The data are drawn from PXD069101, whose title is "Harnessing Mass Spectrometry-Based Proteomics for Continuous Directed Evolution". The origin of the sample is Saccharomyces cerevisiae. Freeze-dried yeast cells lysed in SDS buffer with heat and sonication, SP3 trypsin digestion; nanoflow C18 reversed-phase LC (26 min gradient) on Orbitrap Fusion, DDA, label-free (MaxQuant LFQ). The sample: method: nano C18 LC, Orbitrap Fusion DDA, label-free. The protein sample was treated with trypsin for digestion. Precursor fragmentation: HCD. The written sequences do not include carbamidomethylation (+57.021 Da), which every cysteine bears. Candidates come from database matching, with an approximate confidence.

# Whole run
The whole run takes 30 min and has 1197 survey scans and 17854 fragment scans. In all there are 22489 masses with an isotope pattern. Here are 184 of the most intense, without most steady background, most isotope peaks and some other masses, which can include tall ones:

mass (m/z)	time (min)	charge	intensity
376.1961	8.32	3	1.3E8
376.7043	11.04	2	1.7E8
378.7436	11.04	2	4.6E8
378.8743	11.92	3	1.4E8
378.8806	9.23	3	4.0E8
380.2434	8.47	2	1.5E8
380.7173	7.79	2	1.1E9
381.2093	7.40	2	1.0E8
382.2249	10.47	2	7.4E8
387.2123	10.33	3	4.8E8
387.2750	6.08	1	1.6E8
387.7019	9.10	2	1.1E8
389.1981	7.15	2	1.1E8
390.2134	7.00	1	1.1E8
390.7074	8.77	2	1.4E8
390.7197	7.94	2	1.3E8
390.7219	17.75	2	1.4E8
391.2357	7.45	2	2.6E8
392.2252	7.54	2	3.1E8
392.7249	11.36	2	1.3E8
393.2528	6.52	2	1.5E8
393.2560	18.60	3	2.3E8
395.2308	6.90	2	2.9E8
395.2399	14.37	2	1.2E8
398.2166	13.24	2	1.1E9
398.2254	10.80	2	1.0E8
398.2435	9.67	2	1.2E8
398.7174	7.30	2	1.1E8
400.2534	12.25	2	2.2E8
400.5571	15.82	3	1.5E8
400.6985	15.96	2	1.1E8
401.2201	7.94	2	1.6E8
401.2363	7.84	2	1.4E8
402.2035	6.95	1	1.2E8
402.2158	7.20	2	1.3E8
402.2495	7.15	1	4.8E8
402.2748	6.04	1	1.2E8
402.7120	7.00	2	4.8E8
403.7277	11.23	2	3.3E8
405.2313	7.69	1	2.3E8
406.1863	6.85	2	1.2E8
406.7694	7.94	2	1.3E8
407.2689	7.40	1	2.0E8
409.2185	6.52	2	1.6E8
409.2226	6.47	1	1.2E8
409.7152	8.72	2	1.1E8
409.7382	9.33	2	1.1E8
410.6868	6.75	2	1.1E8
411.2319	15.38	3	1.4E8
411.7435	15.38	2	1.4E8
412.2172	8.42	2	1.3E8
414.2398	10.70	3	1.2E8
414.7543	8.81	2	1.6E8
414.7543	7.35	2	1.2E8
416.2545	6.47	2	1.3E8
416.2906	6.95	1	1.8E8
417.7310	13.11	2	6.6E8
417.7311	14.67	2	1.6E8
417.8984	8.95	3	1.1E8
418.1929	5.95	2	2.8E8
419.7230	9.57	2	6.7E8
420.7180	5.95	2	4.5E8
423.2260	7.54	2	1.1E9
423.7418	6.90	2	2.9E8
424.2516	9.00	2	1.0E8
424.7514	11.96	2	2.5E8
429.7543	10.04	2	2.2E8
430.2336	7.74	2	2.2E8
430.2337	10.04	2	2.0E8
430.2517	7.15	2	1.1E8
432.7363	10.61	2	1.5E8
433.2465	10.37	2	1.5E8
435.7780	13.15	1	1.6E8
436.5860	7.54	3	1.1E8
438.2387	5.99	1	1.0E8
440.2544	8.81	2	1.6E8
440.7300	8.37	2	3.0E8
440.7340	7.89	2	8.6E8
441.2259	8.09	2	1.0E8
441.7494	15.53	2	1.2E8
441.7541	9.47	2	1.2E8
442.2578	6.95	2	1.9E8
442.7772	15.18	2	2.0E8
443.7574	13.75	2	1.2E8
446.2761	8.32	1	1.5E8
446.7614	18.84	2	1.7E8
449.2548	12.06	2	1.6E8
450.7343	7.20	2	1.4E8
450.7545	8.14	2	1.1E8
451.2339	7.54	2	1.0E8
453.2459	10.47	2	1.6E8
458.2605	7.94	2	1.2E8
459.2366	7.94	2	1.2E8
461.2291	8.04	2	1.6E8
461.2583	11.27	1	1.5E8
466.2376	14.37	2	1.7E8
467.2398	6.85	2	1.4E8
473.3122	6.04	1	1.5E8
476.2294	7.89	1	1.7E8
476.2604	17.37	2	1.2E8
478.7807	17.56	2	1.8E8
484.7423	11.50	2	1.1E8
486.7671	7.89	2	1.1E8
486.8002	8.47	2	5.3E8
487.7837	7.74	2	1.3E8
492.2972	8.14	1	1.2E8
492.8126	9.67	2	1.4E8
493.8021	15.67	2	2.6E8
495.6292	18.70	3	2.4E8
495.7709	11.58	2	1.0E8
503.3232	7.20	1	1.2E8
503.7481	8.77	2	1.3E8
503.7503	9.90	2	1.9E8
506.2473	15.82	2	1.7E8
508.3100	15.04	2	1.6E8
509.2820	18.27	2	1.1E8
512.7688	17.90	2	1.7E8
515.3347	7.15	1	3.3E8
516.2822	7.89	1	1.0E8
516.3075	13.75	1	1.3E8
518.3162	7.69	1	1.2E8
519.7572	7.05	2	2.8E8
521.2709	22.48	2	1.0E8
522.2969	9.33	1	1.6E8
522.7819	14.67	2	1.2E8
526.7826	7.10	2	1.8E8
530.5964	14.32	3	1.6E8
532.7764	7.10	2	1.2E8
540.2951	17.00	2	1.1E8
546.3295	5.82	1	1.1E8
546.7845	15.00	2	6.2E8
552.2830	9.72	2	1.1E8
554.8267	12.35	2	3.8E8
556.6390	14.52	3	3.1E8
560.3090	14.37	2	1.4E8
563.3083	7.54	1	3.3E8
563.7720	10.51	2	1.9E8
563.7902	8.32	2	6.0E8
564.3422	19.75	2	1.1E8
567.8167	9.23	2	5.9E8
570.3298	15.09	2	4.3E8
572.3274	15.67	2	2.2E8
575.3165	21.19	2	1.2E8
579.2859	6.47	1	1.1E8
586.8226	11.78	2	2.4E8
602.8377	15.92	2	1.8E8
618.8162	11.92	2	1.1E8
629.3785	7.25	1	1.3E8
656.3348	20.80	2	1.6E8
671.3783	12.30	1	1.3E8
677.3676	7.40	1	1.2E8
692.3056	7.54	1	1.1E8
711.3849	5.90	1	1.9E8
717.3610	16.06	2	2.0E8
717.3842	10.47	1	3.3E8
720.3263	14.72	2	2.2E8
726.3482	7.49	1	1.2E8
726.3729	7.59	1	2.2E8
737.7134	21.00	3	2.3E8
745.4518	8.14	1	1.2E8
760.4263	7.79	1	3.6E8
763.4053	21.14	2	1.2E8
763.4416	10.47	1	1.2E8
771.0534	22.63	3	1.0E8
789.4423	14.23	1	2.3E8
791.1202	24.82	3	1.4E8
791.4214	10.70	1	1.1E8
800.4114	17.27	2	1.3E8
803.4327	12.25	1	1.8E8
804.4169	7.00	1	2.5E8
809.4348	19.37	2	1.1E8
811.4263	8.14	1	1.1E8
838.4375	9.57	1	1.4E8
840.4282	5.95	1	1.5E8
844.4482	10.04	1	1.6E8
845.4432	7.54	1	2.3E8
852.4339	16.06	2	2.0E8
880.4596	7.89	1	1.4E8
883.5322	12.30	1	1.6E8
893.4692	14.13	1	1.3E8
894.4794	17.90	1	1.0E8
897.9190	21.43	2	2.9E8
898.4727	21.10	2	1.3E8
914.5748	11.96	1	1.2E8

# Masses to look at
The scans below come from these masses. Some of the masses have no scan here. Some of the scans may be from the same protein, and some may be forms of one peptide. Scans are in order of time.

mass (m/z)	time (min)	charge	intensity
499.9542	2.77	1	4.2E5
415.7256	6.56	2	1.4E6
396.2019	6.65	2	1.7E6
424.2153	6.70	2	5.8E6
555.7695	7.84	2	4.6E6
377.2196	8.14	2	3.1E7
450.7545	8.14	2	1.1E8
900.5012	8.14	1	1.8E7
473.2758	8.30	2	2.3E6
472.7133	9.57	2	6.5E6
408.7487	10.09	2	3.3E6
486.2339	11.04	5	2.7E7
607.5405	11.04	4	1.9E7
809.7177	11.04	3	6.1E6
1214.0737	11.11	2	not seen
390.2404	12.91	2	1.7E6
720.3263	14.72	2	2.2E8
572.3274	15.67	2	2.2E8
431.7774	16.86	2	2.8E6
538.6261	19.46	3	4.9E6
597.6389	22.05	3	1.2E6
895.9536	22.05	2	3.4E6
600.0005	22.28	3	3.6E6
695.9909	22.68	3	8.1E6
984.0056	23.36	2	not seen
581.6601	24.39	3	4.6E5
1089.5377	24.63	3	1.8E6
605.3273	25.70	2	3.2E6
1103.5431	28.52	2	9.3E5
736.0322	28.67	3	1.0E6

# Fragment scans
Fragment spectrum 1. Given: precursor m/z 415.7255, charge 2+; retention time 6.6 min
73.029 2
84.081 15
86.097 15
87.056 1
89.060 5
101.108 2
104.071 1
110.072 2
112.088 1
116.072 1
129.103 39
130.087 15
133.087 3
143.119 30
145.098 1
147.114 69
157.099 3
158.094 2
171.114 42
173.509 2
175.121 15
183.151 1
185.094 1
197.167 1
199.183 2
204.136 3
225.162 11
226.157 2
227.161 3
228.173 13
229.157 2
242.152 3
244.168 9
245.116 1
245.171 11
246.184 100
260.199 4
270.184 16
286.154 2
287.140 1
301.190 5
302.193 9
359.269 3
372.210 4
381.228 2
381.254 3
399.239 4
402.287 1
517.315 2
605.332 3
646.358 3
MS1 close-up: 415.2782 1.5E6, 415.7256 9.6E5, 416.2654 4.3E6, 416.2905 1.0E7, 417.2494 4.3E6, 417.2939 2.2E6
Peak assignments:
84.081  immonium K-NH3
101.108  immonium K
112.088  immonium R-NH3
157.099  a2
158.094  y1-NH3
175.121  y1
185.094  b2
372.210  y6(2+)
402.287  y3
517.315  y4
646.358  y5
Peptide matches:
  SPEDVKR, 90%

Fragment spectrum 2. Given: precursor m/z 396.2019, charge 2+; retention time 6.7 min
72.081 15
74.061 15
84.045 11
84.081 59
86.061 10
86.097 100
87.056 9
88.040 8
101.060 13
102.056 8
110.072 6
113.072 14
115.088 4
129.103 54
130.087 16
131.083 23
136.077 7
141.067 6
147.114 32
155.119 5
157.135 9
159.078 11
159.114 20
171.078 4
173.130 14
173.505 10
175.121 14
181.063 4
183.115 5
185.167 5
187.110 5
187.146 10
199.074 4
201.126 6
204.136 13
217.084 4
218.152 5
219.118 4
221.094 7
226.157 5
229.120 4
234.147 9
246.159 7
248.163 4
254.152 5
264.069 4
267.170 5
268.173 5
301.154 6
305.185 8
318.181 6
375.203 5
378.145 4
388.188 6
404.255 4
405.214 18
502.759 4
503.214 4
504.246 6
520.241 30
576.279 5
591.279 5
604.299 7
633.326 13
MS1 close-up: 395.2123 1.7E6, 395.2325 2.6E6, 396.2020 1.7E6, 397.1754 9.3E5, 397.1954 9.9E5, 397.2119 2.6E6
Peak assignments:
74.061  immonium T
84.081  immonium K-NH3
86.097  immonium L/I
87.056  immonium N
88.040  immonium D
129.103  y1-H2O
130.087  y1-NH3
131.083  a2
141.067  b2-H2O
147.114  y1
159.078  b2
187.110  y2-NH3
204.136  y2
254.152  b3-H2O
301.154  y3-NH3
318.181  y3
388.188  y4-NH3
405.214  y4
503.214  y5-NH3
520.241  y5
633.326  y6
Peptide matches:
  GTLDSNGK, 99%

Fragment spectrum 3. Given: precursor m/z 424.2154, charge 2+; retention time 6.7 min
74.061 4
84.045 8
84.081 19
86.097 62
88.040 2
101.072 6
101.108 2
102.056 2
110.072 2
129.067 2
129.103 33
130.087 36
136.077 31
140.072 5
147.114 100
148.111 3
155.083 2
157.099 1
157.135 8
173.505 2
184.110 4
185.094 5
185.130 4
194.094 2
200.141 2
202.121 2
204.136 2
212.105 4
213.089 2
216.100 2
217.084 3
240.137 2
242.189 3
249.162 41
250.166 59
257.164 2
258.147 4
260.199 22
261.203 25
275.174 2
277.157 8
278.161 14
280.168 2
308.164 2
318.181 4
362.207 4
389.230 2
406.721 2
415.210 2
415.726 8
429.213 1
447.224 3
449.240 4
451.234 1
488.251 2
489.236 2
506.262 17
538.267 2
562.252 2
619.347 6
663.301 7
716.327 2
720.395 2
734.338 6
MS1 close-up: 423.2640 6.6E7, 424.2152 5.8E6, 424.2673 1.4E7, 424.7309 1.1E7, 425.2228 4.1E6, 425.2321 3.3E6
Peak assignments:
74.061  immonium T
84.045  immonium E-H2O
84.081  immonium K-NH3
86.097  immonium L/I
88.040  immonium D
101.108  immonium K
102.056  immonium E
129.103  y1-H2O
130.087  y1-NH3
147.114  y1
157.135  a2
185.130  b2
204.136  y2
318.181  y3
415.210  precursor-H2O(2+)
429.213  y4-H2O
447.224  y4
562.252  y5
663.301  y6
716.327  y7-H2O
734.338  y7
Peptide matches:
  IATDENGK, 99%

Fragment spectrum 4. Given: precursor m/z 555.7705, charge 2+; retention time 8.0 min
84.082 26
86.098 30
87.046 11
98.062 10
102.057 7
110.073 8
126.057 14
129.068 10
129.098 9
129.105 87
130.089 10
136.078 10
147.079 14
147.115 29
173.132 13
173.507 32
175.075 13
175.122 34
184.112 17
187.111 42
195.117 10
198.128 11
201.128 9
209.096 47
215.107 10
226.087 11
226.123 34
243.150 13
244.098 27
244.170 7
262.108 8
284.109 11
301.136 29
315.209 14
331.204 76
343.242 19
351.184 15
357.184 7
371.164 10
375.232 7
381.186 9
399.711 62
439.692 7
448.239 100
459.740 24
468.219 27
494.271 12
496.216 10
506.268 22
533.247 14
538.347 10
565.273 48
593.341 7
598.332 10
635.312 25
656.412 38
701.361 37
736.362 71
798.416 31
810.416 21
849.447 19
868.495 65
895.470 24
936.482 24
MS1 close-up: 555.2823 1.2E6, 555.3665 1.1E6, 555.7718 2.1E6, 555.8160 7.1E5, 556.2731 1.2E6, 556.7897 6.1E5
Peak assignments:
86.098  immonium L/I
102.057  immonium E
147.079  a2
175.075  b2
175.122  y1
244.098  b3-H2O
262.108  b3
357.184  b4-H2O
459.740  y8-H2O(2+)
506.268  y4
635.312  y5
736.362  y6
849.447  y7
936.482  y8
Peptide matches:
  SSSLTETTER, 70%
  other, 30%

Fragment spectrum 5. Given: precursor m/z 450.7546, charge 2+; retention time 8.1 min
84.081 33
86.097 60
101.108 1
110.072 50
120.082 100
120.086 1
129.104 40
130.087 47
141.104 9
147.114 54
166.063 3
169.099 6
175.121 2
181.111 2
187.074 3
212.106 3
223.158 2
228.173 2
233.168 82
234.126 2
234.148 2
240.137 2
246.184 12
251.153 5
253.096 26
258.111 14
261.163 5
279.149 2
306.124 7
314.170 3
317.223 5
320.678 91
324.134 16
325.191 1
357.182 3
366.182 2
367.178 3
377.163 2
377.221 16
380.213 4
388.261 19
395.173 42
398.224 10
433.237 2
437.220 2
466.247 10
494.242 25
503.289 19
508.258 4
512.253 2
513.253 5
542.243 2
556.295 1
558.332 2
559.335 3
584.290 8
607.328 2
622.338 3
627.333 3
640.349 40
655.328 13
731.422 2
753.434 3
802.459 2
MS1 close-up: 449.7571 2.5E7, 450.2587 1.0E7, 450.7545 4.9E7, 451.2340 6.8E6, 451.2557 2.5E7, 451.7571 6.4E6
Peak assignments:
84.081  immonium K-NH3
86.097  immonium L/I
101.108  immonium K
110.072  immonium H
120.082  immonium F
129.104  y1-H2O
130.087  y1-NH3
147.114  y1
187.074  internal-DA
223.158  internal-IH-CO
228.173  y2-H2O
233.168  a2
246.184  y2
251.153  internal-IH
253.096  internal-HD
258.111  internal-DAA
261.163  b2
317.223  y3
320.678  y6(2+)
324.134  internal-HDA
357.182  internal-DAAV
366.182  internal-IHD
377.221  y7(2+)
380.213  b3-H2O
388.261  y4
395.173  internal-HDAA
398.224  b3
437.220  internal-IHDA
503.289  y5
513.253  b4
556.295  a5
584.290  b5
622.338  y6-H2O
627.333  a6
640.349  y6
655.328  b6
753.434  y7
Peptide matches:
  FIHDAAVK, 99%

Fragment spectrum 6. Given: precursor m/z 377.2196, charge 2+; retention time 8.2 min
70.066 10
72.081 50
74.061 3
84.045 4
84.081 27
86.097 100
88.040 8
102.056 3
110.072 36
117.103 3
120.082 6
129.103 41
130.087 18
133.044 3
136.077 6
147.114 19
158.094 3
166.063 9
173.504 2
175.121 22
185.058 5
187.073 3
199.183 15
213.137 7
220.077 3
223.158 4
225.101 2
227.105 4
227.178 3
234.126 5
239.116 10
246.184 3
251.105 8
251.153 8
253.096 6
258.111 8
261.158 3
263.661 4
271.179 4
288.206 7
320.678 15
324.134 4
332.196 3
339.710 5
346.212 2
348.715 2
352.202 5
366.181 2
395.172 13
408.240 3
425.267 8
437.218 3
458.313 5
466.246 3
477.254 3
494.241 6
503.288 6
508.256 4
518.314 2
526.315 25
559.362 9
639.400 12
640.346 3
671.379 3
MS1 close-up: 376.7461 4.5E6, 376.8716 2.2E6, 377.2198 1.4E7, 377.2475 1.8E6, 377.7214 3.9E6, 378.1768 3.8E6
Relative to scan 5, this peptide measures about 147.07 Da lighter. The two peak together, so the shorter may have broken off the longer in the ion source. The peaks in common include scan 5's y1, y2, y5, y6 and y6(2+). Moved by the same mass: that scan's b3 to 251.153 (b2 here), b4 to 366.181 (b3 here), b5 to 437.218 (b4 here), b6 to 508.256 (b5 here).
Peak assignments:
72.081  immonium V
84.081  immonium K-NH3
86.097  immonium L/I
88.040  immonium D
110.072  immonium H
129.103  y1-H2O
130.087  y1-NH3
147.114  y1
187.073  internal-DA
223.158  a2
225.101  internal-HD-CO
246.184  y2
251.153  b2
253.096  internal-HD
258.111  internal-DAA
320.678  y6(2+)
324.134  internal-HDA
366.181  b3
395.172  internal-HDAA
437.218  b4
503.288  y5
508.256  b5
640.346  y6
Peptide matches:
  IHDAAVK, 98%

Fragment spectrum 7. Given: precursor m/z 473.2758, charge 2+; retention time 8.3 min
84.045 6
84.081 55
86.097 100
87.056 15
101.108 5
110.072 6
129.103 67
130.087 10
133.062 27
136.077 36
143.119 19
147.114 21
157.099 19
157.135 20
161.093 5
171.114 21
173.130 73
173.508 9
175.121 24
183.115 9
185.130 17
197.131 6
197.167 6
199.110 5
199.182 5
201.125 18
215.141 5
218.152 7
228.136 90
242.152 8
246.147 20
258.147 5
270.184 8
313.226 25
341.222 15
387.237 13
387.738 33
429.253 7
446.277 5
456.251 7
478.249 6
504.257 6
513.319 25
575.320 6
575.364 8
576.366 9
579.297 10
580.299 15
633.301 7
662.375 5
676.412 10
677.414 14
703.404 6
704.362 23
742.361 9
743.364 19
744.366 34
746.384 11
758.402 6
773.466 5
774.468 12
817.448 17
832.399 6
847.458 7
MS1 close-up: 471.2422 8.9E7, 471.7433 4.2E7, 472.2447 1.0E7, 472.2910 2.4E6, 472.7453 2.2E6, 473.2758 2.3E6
Peak assignments:
84.045  immonium E-H2O
84.081  immonium K-NH3
86.097  immonium L/I
101.108  a1
175.121  y1
429.253  y4-NH3
446.277  y4
575.320  y5
704.362  y6
817.448  y7
Peptide matches:
  KLEELASR, 90%

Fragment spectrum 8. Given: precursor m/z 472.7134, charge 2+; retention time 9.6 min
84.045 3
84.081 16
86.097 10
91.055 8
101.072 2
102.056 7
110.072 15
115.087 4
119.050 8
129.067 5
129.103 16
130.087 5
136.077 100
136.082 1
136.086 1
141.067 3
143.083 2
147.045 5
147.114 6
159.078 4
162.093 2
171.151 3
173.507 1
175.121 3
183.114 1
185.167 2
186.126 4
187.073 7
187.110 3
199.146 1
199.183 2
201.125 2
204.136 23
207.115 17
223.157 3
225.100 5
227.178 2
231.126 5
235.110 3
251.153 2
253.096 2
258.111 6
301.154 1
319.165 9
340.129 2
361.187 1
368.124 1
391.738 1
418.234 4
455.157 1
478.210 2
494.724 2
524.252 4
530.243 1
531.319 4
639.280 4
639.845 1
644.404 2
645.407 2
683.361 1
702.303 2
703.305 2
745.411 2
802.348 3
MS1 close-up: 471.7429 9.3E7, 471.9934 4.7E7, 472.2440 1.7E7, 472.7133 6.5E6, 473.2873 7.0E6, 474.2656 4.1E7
Peak assignments:
115.087  a2
136.077  immonium Y
143.083  b2
175.121  y1
361.187  y3
524.252  y4
639.280  y5
802.348  y6
Peptide matches:
  AAYDYADR, 98%

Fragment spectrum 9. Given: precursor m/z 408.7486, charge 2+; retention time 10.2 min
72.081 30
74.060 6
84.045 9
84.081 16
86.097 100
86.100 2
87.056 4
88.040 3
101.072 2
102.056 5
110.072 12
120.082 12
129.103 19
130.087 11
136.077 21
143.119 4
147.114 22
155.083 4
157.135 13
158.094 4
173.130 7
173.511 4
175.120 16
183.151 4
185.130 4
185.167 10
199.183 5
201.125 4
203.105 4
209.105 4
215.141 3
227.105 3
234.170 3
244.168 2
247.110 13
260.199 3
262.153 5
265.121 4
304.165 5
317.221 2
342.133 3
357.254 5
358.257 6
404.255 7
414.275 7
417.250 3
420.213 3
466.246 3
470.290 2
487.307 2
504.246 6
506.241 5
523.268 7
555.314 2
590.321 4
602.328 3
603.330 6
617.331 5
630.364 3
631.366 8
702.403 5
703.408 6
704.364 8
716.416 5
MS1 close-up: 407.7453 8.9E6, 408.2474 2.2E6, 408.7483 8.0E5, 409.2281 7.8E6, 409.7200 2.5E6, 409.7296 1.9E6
Peak assignments:
72.081  immonium V
84.081  immonium K-NH3
86.097  immonium L/I
88.040  immonium D
129.103  y1-H2O
130.087  y1-NH3
147.114  y1
199.183  a2
201.125  y2-NH3
590.321  y6
703.408  y7
Peptide matches:
  LLVDASAK, 65%
  LADISLGK, 5%
  other, 30%
The fragments do not clearly separate these candidates.

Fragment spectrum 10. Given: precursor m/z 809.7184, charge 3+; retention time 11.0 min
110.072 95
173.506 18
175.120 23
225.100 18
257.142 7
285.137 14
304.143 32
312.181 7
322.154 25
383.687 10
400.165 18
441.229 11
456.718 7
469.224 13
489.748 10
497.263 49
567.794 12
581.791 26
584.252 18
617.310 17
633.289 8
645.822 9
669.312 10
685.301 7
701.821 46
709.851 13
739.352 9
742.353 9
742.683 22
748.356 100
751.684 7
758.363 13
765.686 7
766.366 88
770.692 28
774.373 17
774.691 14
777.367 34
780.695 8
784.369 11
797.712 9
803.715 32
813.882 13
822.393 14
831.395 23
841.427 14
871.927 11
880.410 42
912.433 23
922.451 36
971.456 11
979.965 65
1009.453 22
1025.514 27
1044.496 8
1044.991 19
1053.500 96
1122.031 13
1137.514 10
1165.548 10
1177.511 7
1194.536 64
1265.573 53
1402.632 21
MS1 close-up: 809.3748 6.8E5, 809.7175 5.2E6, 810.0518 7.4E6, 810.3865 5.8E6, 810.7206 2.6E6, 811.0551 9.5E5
Peak assignments:
110.072  immonium H
175.120  y1
225.100  internal-SH
257.142  internal-HF-CO
285.137  internal-HF
304.143  b3-H2O
312.181  y2
322.154  b3
383.687  y7(2+)
400.165  internal-HFD
441.229  a4
456.718  b8(2+)
469.224  b4
497.263  y4
581.791  b10(2+)
584.252  b5
617.310  b11(2+)
633.289  y12(2+)
645.822  b12(2+)
669.312  y6
685.301  b6
701.821  y13(2+)
709.851  b13(2+)
748.356  y7-H2O
758.363  y14(2+)
766.366  y7
774.373  b14(2+)
777.367  y21(3+)
784.369  b7
803.715  precursor-H2O(3+)
813.882  y15-NH3(2+)
822.393  y15(2+)
831.395  b15(2+)
871.927  y16(2+)
880.410  y8
912.433  b8
922.451  y17(2+)
971.456  y18-NH3(2+)
979.965  y18(2+)
1009.453  y9
1025.514  b9
1044.496  y19-H2O(2+)
1044.991  y19-NH3(2+)
1053.500  y19(2+)
1122.031  y20(2+)
1137.514  y10
1165.548  y21(2+)
1177.511  y11-NH3
1194.536  y11
1265.573  y12
1402.632  y13
Peptide matches:
  PSHFDTVQLHAGQENPGDNAHR, 99%

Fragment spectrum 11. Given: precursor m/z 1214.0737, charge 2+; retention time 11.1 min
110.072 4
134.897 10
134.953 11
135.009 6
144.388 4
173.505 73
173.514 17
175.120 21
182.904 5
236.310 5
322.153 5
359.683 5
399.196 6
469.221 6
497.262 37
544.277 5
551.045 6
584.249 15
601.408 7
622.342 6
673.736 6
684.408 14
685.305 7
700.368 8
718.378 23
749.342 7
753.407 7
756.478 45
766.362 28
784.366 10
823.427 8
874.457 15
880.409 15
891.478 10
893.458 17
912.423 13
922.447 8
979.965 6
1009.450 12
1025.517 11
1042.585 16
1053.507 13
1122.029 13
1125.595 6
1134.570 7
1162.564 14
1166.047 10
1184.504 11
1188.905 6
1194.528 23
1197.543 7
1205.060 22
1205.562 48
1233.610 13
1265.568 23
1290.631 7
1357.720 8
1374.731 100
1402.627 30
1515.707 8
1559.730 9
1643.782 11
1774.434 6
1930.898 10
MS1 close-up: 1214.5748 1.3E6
Same neutral mass as scan 10, at another charge and at about the same time. Recurring here: that scan's y9, y11, y12, y13, y17(2+), y18(2+), y19(2+) and y20(2+).
Peak assignments:
110.072  immonium H
175.120  y1
322.153  b3
469.221  b4
497.262  y4
584.249  b5
685.305  b6
749.342  y7-NH3
766.362  y7
784.366  b7
880.409  y8
912.423  b8
922.447  y17(2+)
979.965  y18(2+)
1009.450  y9
1025.517  b9
1053.507  y19(2+)
1122.029  y20(2+)
1134.570  a10
1162.564  b10
1194.528  y11
1205.060  precursor-H2O(2+)
1205.562  precursor-NH3(2+)
1233.610  b11
1265.568  y12
1290.631  b12
1402.627  y13
1515.707  y14
1643.782  y15
1930.898  b18
Peptide matches:
  PSHFDTVQLHAGQENPGDNAHR, 99%

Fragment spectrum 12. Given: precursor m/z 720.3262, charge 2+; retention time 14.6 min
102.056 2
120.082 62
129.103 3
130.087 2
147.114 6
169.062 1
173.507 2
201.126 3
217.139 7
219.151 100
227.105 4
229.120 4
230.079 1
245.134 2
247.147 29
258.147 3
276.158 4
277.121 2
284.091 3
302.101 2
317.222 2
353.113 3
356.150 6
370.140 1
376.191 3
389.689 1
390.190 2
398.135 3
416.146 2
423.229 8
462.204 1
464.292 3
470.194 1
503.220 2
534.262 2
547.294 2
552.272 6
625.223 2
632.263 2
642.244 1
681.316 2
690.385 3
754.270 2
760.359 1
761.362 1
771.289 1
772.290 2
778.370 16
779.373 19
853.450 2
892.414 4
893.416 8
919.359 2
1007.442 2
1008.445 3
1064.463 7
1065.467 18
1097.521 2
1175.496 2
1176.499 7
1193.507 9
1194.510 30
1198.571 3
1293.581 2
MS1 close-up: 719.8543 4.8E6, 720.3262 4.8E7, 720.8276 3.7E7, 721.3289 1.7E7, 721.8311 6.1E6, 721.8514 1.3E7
Peak assignments:
102.056  immonium E
120.082  immonium F
129.103  y1-H2O
130.087  y1-NH3
147.114  y1
201.126  internal-VE-CO
219.151  a2
227.105  internal-PE
229.120  internal-VE
230.079  internal-DN
247.147  b2
258.147  y2-H2O
276.158  y2
277.121  internal-EF
284.091  internal-EGD-H2O
302.101  internal-EGD
356.150  internal-PEE
376.191  b3
389.689  y6(2+)
416.146  internal-EGDN
423.229  y3
470.194  internal-NPEE
503.220  internal-PEEF
534.262  y4-H2O
552.272  y4
632.263  internal-PEEFE
681.316  y5
760.359  y6-H2O
778.370  y6
892.414  y7
1007.442  y8
1064.463  y9
1175.496  y10-H2O
1193.507  y10
Peptide matches:
  FVEGDNPEEFEK, 99%

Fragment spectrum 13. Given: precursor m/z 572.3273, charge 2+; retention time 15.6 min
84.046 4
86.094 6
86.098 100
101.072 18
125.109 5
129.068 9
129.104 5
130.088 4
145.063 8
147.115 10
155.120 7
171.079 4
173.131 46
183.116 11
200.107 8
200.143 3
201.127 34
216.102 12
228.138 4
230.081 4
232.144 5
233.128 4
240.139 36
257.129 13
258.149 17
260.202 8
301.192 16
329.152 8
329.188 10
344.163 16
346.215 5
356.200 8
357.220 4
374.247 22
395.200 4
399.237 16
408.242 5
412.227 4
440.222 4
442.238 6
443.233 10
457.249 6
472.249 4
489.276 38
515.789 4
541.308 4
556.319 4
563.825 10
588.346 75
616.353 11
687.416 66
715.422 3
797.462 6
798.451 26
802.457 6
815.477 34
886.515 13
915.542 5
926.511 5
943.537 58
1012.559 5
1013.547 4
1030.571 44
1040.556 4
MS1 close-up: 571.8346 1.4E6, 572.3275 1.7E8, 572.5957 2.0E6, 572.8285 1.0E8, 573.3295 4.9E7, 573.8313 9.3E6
Peak assignments:
84.046  immonium Q-NH3
86.098  immonium L/I
101.072  immonium Q
129.068  internal-GA
129.104  y1-H2O
130.088  y1-NH3
145.063  internal-SG
147.115  y1
173.131  a2
183.116  b2-H2O
200.107  internal-AQ
200.143  internal-QV-CO
201.127  b2
216.102  internal-SGA
228.138  internal-QV
230.081  internal-DN
240.139  b3-H2O
257.129  internal-GAQ
258.149  b3
260.202  y2
301.192  a4
329.152  internal-VDN
329.188  b4
344.163  internal-SGAQ
356.200  internal-GAQV
357.220  y3-NH3
374.247  y3
399.237  y7-H2O(2+)
408.242  y7(2+)
440.222  b5-NH3
442.238  internal-QVVD
457.249  b5
472.249  y4-NH3
489.276  y4
515.789  y10(2+)
556.319  b6
588.346  y5
687.416  y6
797.462  y7-H2O
798.451  y7-NH3
815.477  y7
886.515  y8
926.511  y9-NH3
943.537  y9
1012.559  y10-H2O
1013.547  y10-NH3
1030.571  y10
Peptide matches:
  LSGAQVVDNLK, 99%

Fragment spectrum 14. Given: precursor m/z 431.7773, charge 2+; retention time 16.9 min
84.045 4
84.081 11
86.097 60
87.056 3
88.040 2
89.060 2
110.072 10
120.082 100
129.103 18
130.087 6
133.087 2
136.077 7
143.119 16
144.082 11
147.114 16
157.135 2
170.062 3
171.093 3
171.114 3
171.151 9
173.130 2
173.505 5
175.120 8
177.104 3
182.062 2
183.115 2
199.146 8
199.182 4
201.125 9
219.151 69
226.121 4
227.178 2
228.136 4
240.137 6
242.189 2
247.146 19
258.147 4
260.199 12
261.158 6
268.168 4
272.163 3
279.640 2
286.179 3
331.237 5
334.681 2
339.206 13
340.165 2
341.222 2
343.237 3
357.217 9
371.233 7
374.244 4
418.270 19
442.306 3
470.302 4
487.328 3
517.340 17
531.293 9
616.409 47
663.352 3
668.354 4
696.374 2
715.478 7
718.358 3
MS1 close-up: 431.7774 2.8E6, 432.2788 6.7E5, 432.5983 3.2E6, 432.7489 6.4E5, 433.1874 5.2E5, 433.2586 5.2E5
Peak assignments:
84.081  immonium K-NH3
86.097  immonium L/I
120.082  immonium F
129.103  y1-H2O
130.087  y1-NH3
147.114  y1
171.151  internal-VV-CO
199.146  internal-VV
201.125  y4-NH3(2+)
219.151  a2
240.137  internal-VSA-H2O
242.189  y2-H2O
247.146  b2
258.147  internal-VSA
260.199  y2
268.168  internal-VVS-H2O
272.163  internal-SAL
286.179  internal-VVS
331.237  y3
371.233  internal-VSAL
418.270  y4
517.340  y5
616.409  y6
715.478  y7
Peptide matches:
  FVVVSALK, 99%
Probable second peptide in the scan: DLKPQNLLINK [z=3] - y2 261.158, b3 357.217, y3 374.244, y4 487.328, b6 696.374

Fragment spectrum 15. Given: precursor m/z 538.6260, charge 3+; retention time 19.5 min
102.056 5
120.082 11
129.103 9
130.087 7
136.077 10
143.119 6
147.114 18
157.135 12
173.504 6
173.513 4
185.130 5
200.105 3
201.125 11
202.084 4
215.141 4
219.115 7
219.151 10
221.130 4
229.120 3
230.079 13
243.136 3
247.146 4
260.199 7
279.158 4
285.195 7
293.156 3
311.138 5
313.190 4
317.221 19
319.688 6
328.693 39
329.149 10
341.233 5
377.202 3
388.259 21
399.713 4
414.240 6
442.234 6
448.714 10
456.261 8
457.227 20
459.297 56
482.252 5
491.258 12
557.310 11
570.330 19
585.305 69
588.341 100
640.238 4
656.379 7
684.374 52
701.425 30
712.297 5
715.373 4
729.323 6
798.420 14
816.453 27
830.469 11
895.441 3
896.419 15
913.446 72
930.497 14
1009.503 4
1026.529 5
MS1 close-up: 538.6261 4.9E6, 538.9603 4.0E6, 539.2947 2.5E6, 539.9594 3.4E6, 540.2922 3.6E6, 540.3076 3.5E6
Peak assignments:
102.056  immonium E
129.103  y1-H2O
130.087  y1-NH3
147.114  y1
157.135  a2
185.130  b2
200.105  internal-AAG
201.125  internal-EV-CO
202.084  internal-ND-CO
215.141  internal-LE-CO
229.120  internal-EV
230.079  internal-ND
243.136  internal-LE
260.199  y2
293.156  b5(2+)
313.190  internal-AAGI
317.221  y3
329.149  internal-VND
341.233  b3
388.259  y4
399.713  b7(2+)
442.234  internal-VNDL
448.714  b8-NH3(2+)
456.261  b4
457.227  b8(2+)
459.297  y5
557.310  a5
570.330  y6-H2O
585.305  b5
588.341  y6
656.379  a6
684.374  b6
701.425  y7
715.373  y13(2+)
798.420  b7
816.453  y8
895.441  b8-H2O
896.419  b8-NH3
913.446  b8
930.497  y9
1009.503  b9-NH3
1026.529  b9
Peptide matches:
  ALRDEVNDLEAAGIK, 99%

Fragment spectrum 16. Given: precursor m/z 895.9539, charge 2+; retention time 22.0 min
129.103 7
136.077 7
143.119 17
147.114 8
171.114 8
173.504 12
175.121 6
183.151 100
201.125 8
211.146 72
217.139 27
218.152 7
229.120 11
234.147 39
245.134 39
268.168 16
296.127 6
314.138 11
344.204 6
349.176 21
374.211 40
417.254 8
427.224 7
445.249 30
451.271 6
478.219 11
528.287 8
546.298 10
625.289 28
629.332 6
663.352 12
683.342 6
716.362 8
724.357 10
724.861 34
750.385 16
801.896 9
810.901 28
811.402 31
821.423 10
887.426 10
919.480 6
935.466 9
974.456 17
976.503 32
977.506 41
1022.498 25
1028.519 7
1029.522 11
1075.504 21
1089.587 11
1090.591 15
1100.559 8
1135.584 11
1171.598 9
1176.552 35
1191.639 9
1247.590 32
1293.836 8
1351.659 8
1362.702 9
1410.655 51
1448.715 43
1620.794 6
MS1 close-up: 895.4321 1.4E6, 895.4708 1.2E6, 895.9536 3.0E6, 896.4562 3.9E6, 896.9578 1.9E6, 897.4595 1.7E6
Peak assignments:
129.103  y1-H2O
136.077  immonium Y
143.119  a2
147.114  y1
171.114  b2
234.147  y2
268.168  b3
349.176  y3
374.211  internal-PIY
445.249  internal-PIYA
478.219  y4
546.298  internal-PIYAT
625.289  y5
724.357  y6
801.896  y14-H2O(2+)
810.901  y14(2+)
811.402  y14(2+) 13C
887.426  y7
974.456  y8
1075.504  y9
1176.552  y10
1247.590  y11
1410.655  y12
1620.794  y14
Peptide matches:
  AVPIYATTSYVFEN[+0.9840]SK, 99%

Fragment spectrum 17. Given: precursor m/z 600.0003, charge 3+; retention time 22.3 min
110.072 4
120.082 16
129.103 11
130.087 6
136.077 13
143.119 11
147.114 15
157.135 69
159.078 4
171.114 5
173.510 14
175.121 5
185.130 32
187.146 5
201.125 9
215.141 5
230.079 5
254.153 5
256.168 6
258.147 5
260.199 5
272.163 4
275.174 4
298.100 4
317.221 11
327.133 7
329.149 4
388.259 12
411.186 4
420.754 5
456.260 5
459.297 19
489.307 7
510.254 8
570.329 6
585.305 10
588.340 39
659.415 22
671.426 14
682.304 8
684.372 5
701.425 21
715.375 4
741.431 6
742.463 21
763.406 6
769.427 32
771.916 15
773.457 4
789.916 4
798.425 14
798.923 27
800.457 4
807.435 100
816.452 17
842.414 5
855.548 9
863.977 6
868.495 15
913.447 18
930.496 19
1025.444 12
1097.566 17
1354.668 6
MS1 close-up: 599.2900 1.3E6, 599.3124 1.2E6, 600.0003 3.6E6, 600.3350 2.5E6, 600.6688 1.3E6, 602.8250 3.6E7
Against scan 15, this peptide measures about 184.12 Da heavier. Shared peaks include that scan's y3, y4, y5, y6, y7, y8, y9 and y13(2+). Shifted by that mass: that scan's b5 to 769.427 (b7 here), b6 to 868.495 (b8 here), b8 to 1097.566 (b10 here).
Peak assignments:
129.103  y1-H2O
130.087  y1-NH3
143.119  internal-GI-CO
147.114  y1
157.135  a2
171.114  internal-GI
185.130  b2
230.079  internal-ND
256.168  b3
260.199  y2
317.221  y3
329.149  internal-VND
388.259  y4
456.260  internal-ALRD
459.297  y5
570.329  y6-H2O
588.340  y6
701.425  y7
715.375  y13(2+)
741.431  a7
763.406  y14-NH3(2+)
769.427  b7
771.916  y14(2+)
798.425  y15-H2O(2+)
798.923  y15-NH3(2+)
807.435  y15(2+)
816.452  y8
863.977  y16(2+)
868.495  b8
930.496  y9
1097.566  b10
Peptide matches:
  ALALRDEVNDLEAAGIK, 99%

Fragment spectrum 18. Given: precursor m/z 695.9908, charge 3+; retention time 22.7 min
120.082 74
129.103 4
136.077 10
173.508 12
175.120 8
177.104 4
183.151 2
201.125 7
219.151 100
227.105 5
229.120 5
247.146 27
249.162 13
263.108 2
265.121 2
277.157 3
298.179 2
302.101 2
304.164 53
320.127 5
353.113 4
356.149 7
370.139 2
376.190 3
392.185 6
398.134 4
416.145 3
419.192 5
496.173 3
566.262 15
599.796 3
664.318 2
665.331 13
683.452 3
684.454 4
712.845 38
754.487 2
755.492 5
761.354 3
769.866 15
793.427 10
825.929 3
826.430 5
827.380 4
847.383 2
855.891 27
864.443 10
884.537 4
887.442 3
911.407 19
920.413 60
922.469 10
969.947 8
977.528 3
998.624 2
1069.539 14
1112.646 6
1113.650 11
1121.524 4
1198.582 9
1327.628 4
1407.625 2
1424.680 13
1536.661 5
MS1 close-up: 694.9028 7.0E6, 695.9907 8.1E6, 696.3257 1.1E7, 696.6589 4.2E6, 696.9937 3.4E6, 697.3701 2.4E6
Against scan 12, this peptide measures about 646.31 Da heavier. The peaks in common include scan 12's b2 and b3. Moved by the same mass: that scan's y1 to 793.427 (y6 here), y2 to 922.469 (y7 here), y3 to 1069.539 (y8 here), y4 to 1198.582 (y9 here), y5 to 1327.628 (y10 here).
Peak assignments:
120.082  immonium F
175.120  y1
201.125  internal-VE-CO
219.151  a2
227.105  internal-PE
229.120  internal-VE
247.146  b2
302.101  internal-EGD
304.164  y2
356.149  internal-PEE
376.190  b3
416.145  internal-EGDN
419.192  y3
566.262  y4
599.796  y9(2+)
664.318  y10(2+)
665.331  y5
712.845  y11(2+)
761.354  y12-NH3(2+)
769.866  y12(2+)
793.427  y6
827.380  y13(2+)
847.383  y14-NH3(2+)
855.891  y14(2+)
911.407  y15-H2O(2+)
920.413  y15(2+)
922.469  y7
969.947  y16(2+)
1069.539  y8
1198.582  y9
1327.628  y10
1424.680  y11
Peptide matches:
  FVEGDNPEEFEKVFDER, 99%

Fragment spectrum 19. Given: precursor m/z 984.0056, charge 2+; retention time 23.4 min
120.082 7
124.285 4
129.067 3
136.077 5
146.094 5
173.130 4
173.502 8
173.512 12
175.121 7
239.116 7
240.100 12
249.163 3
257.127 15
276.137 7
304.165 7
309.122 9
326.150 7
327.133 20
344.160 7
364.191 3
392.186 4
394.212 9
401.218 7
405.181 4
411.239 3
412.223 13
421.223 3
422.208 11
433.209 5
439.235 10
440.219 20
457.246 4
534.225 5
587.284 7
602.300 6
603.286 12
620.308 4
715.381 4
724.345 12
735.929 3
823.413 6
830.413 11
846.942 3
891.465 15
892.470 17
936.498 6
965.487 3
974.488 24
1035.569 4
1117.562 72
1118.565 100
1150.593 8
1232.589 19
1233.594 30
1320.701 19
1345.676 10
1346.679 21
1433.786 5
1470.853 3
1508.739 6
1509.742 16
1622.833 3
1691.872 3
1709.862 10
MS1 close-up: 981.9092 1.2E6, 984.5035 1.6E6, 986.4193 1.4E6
Peak assignments:
120.082  immonium F
175.121  y1
276.137  b2
304.165  y2
401.218  y3
405.181  b3
534.225  b4
587.284  y5
724.345  y6
823.413  y7
936.498  y8
1035.569  y9
1150.593  y10
1320.701  y12
1433.786  y13
1691.872  y15
Peptide matches:
  FQEEIGLDVLVHGEPER, 99%

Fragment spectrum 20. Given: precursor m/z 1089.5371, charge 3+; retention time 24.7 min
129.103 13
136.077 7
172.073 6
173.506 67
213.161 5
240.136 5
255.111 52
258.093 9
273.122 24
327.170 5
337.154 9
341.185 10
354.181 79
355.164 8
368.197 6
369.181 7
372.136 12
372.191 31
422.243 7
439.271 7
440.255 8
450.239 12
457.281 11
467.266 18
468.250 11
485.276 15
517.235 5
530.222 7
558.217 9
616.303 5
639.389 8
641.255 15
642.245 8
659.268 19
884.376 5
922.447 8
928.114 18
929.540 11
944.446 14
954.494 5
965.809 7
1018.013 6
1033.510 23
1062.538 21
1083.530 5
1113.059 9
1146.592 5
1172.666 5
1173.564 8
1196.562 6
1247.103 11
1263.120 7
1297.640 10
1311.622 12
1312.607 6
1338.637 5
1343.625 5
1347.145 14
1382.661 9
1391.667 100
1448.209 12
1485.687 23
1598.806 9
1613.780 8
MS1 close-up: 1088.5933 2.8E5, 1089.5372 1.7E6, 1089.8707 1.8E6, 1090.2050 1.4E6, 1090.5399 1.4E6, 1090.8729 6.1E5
Peak assignments:
136.077  immonium Y
172.073  b2
213.161  internal-VL
255.111  b3-H2O
258.093  internal-PC
273.122  b3
327.170  internal-TPGA
354.181  b4-H2O
355.164  b4-NH3
372.136  internal-PCN
372.191  b4
457.281  a5
467.266  b5-H2O
468.250  b5-NH3
485.276  b5
558.217  internal-PCNW
659.268  internal-PCNWT
944.446  y8
1062.538  y20(2+)
1083.530  precursor-H2O(3+)
1113.059  y21(2+)
1263.120  y23(2+)
1382.661  y25-H2O(2+)
1391.667  y25(2+)
1448.209  y26(2+)
1485.687  y13
1613.780  y14
Peptide matches:
  NGTVLPCNWTPGAATIKPTVEDSKEYFEAA, 90%

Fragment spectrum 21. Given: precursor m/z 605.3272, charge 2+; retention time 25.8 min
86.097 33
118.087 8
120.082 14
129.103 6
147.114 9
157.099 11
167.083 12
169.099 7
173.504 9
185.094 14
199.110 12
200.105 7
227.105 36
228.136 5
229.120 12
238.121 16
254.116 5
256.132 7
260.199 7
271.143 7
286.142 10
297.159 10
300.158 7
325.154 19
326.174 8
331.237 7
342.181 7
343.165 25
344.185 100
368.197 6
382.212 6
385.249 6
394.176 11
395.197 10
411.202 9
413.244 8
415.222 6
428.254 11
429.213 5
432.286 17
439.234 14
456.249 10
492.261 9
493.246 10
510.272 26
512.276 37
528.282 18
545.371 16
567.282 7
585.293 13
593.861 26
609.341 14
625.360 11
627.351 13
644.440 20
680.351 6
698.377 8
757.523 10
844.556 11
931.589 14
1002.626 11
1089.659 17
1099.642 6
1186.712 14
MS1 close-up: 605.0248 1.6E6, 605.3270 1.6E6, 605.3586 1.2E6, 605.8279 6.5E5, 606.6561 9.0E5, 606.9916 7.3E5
Peak assignments: no ion series assigned
Peptide matches: no confident match

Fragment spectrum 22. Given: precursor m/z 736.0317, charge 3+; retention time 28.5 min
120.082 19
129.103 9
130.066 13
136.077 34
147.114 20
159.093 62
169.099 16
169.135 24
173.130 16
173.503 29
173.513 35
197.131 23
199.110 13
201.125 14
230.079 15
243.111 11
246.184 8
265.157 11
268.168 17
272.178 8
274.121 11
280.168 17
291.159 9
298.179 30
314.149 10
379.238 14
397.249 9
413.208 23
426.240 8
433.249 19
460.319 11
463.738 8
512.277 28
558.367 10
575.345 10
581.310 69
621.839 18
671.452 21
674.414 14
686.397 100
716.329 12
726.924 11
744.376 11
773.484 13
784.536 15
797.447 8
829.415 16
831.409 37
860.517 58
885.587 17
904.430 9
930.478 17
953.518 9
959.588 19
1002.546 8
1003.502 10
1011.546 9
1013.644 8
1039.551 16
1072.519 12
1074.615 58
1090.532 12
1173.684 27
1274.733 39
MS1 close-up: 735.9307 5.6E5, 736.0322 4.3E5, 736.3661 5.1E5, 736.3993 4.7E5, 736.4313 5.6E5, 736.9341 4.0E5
Peak assignments:
136.077  immonium Y
159.093  immonium W
243.111  y2
268.168  internal-PGL
272.178  a2
291.159  y6(2+)
314.149  y3
426.240  internal-PGLAS
581.310  y6
744.376  y7
831.409  y8
904.430  b7
930.478  y9
1003.502  b8
1072.519  b9-H2O
1090.532  b9
Peptide matches:
  WLEQSPYVSWVSYPGLASH, 99%

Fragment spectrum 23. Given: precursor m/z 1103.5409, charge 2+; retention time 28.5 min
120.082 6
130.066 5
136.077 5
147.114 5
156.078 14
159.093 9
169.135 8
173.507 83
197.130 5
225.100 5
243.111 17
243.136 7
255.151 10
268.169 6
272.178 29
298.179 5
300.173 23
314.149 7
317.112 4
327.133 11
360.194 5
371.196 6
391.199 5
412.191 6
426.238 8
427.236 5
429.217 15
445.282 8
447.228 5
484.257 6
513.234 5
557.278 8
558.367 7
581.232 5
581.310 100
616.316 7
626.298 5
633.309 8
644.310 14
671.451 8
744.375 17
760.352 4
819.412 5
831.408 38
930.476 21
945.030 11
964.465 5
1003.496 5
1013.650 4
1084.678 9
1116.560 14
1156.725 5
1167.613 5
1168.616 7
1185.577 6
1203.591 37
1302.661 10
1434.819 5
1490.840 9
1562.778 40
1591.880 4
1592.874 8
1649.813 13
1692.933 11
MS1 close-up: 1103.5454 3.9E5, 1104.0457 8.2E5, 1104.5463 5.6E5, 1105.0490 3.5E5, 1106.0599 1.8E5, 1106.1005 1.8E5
The same neutral mass as scan 22, at another charge and at about the same time. The peaks in common include scan 22's b8, y2, y3, y6, y7, y8 and y9.
Peak assignments:
136.077  immonium Y
156.078  y1
159.093  immonium W
225.100  y2-H2O
243.111  y2
243.136  internal-LE
268.169  internal-PGL
272.178  a2
300.173  b2
314.149  y3
360.194  internal-PYV
371.196  internal-LEQ
426.238  internal-PGLAS
427.236  y4
429.217  b3
447.228  internal-SPYV
484.257  y5
557.278  b4
581.310  y6
616.316  a5
626.298  b5-H2O
633.309  internal-PYVSW
644.310  b5
744.375  y7
831.408  y8
930.476  y9
1003.496  b8
1116.560  y10
1185.577  y11-H2O
1203.591  y11
1302.661  y12
1562.778  y14
1649.813  y15
Peptide matches:
  WLEQSPYVSWVSYPGLASH, 99%

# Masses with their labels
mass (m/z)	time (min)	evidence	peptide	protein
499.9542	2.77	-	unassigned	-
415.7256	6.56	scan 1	SPEDVKR	RLI1
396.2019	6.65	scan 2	GTLDSNGK	TOM40
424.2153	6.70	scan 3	IATDENGK	PAB1
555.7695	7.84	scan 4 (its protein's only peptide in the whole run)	SSSLTETTER (uncertain)	YLR363W-A, if the peptide is right (rests on one peptide)
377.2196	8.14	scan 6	IHDAAVK	MET6
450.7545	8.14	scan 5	FIHDAAVK	MET6
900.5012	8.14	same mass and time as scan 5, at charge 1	FIHDAAVK	MET6
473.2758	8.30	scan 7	KLEELASR	NOP16
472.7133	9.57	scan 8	AAYDYADR	ARO3
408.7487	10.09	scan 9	LLVDASAK (uncertain)	ALB1, if the peptide is right
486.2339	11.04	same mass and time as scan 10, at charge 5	PSHFDTVQLHAGQENPGDNAHR	MET17
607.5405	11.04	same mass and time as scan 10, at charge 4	PSHFDTVQLHAGQENPGDNAHR	MET17
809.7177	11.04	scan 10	PSHFDTVQLHAGQENPGDNAHR	MET17
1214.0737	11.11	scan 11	PSHFDTVQLHAGQENPGDNAHR	MET17
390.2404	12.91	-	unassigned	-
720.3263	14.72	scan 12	FVEGDNPEEFEK	MET17
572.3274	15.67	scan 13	LSGAQVVDNLK	MET17
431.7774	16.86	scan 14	FVVVSALK	YMR090W
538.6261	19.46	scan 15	ALRDEVNDLEAAGIK	MET6
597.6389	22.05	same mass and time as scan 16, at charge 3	AVPIYATTSYVFEN[+0.9840]SK	MET17
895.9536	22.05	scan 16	AVPIYATTSYVFEN[+0.9840]SK	MET17
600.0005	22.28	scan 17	ALALRDEVNDLEAAGIK	MET6
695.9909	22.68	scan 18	FVEGDNPEEFEKVFDER	MET17
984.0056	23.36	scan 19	FQEEIGLDVLVHGEPER	MET6
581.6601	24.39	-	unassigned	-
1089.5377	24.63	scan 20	NGTVLPCNWTPGAATIKPTVEDSKEYFEAA	TSA1
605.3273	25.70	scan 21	unassigned	-
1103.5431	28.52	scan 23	WLEQSPYVSWVSYPGLASH	MET17
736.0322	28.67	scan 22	WLEQSPYVSWVSYPGLASH	MET17

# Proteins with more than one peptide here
- Scans 5, 6, 15, 17 and 19: 5 peptides of 5-methyltetrahydropteroyltriglutamate--homocysteine methyltransferase (MET6, P05694). These scans cover residues 399-406, 484-500 and 591-607 of its 767 residues.
- Scans 10, 11, 12, 13, 16, 18, 22 and 23: 6 peptides of Homocysteine/cysteine synthase (MET17, P06106). These scans cover residues 2-23, 26-41, 131-147, 309-327 and 364-374 of its 444 residues.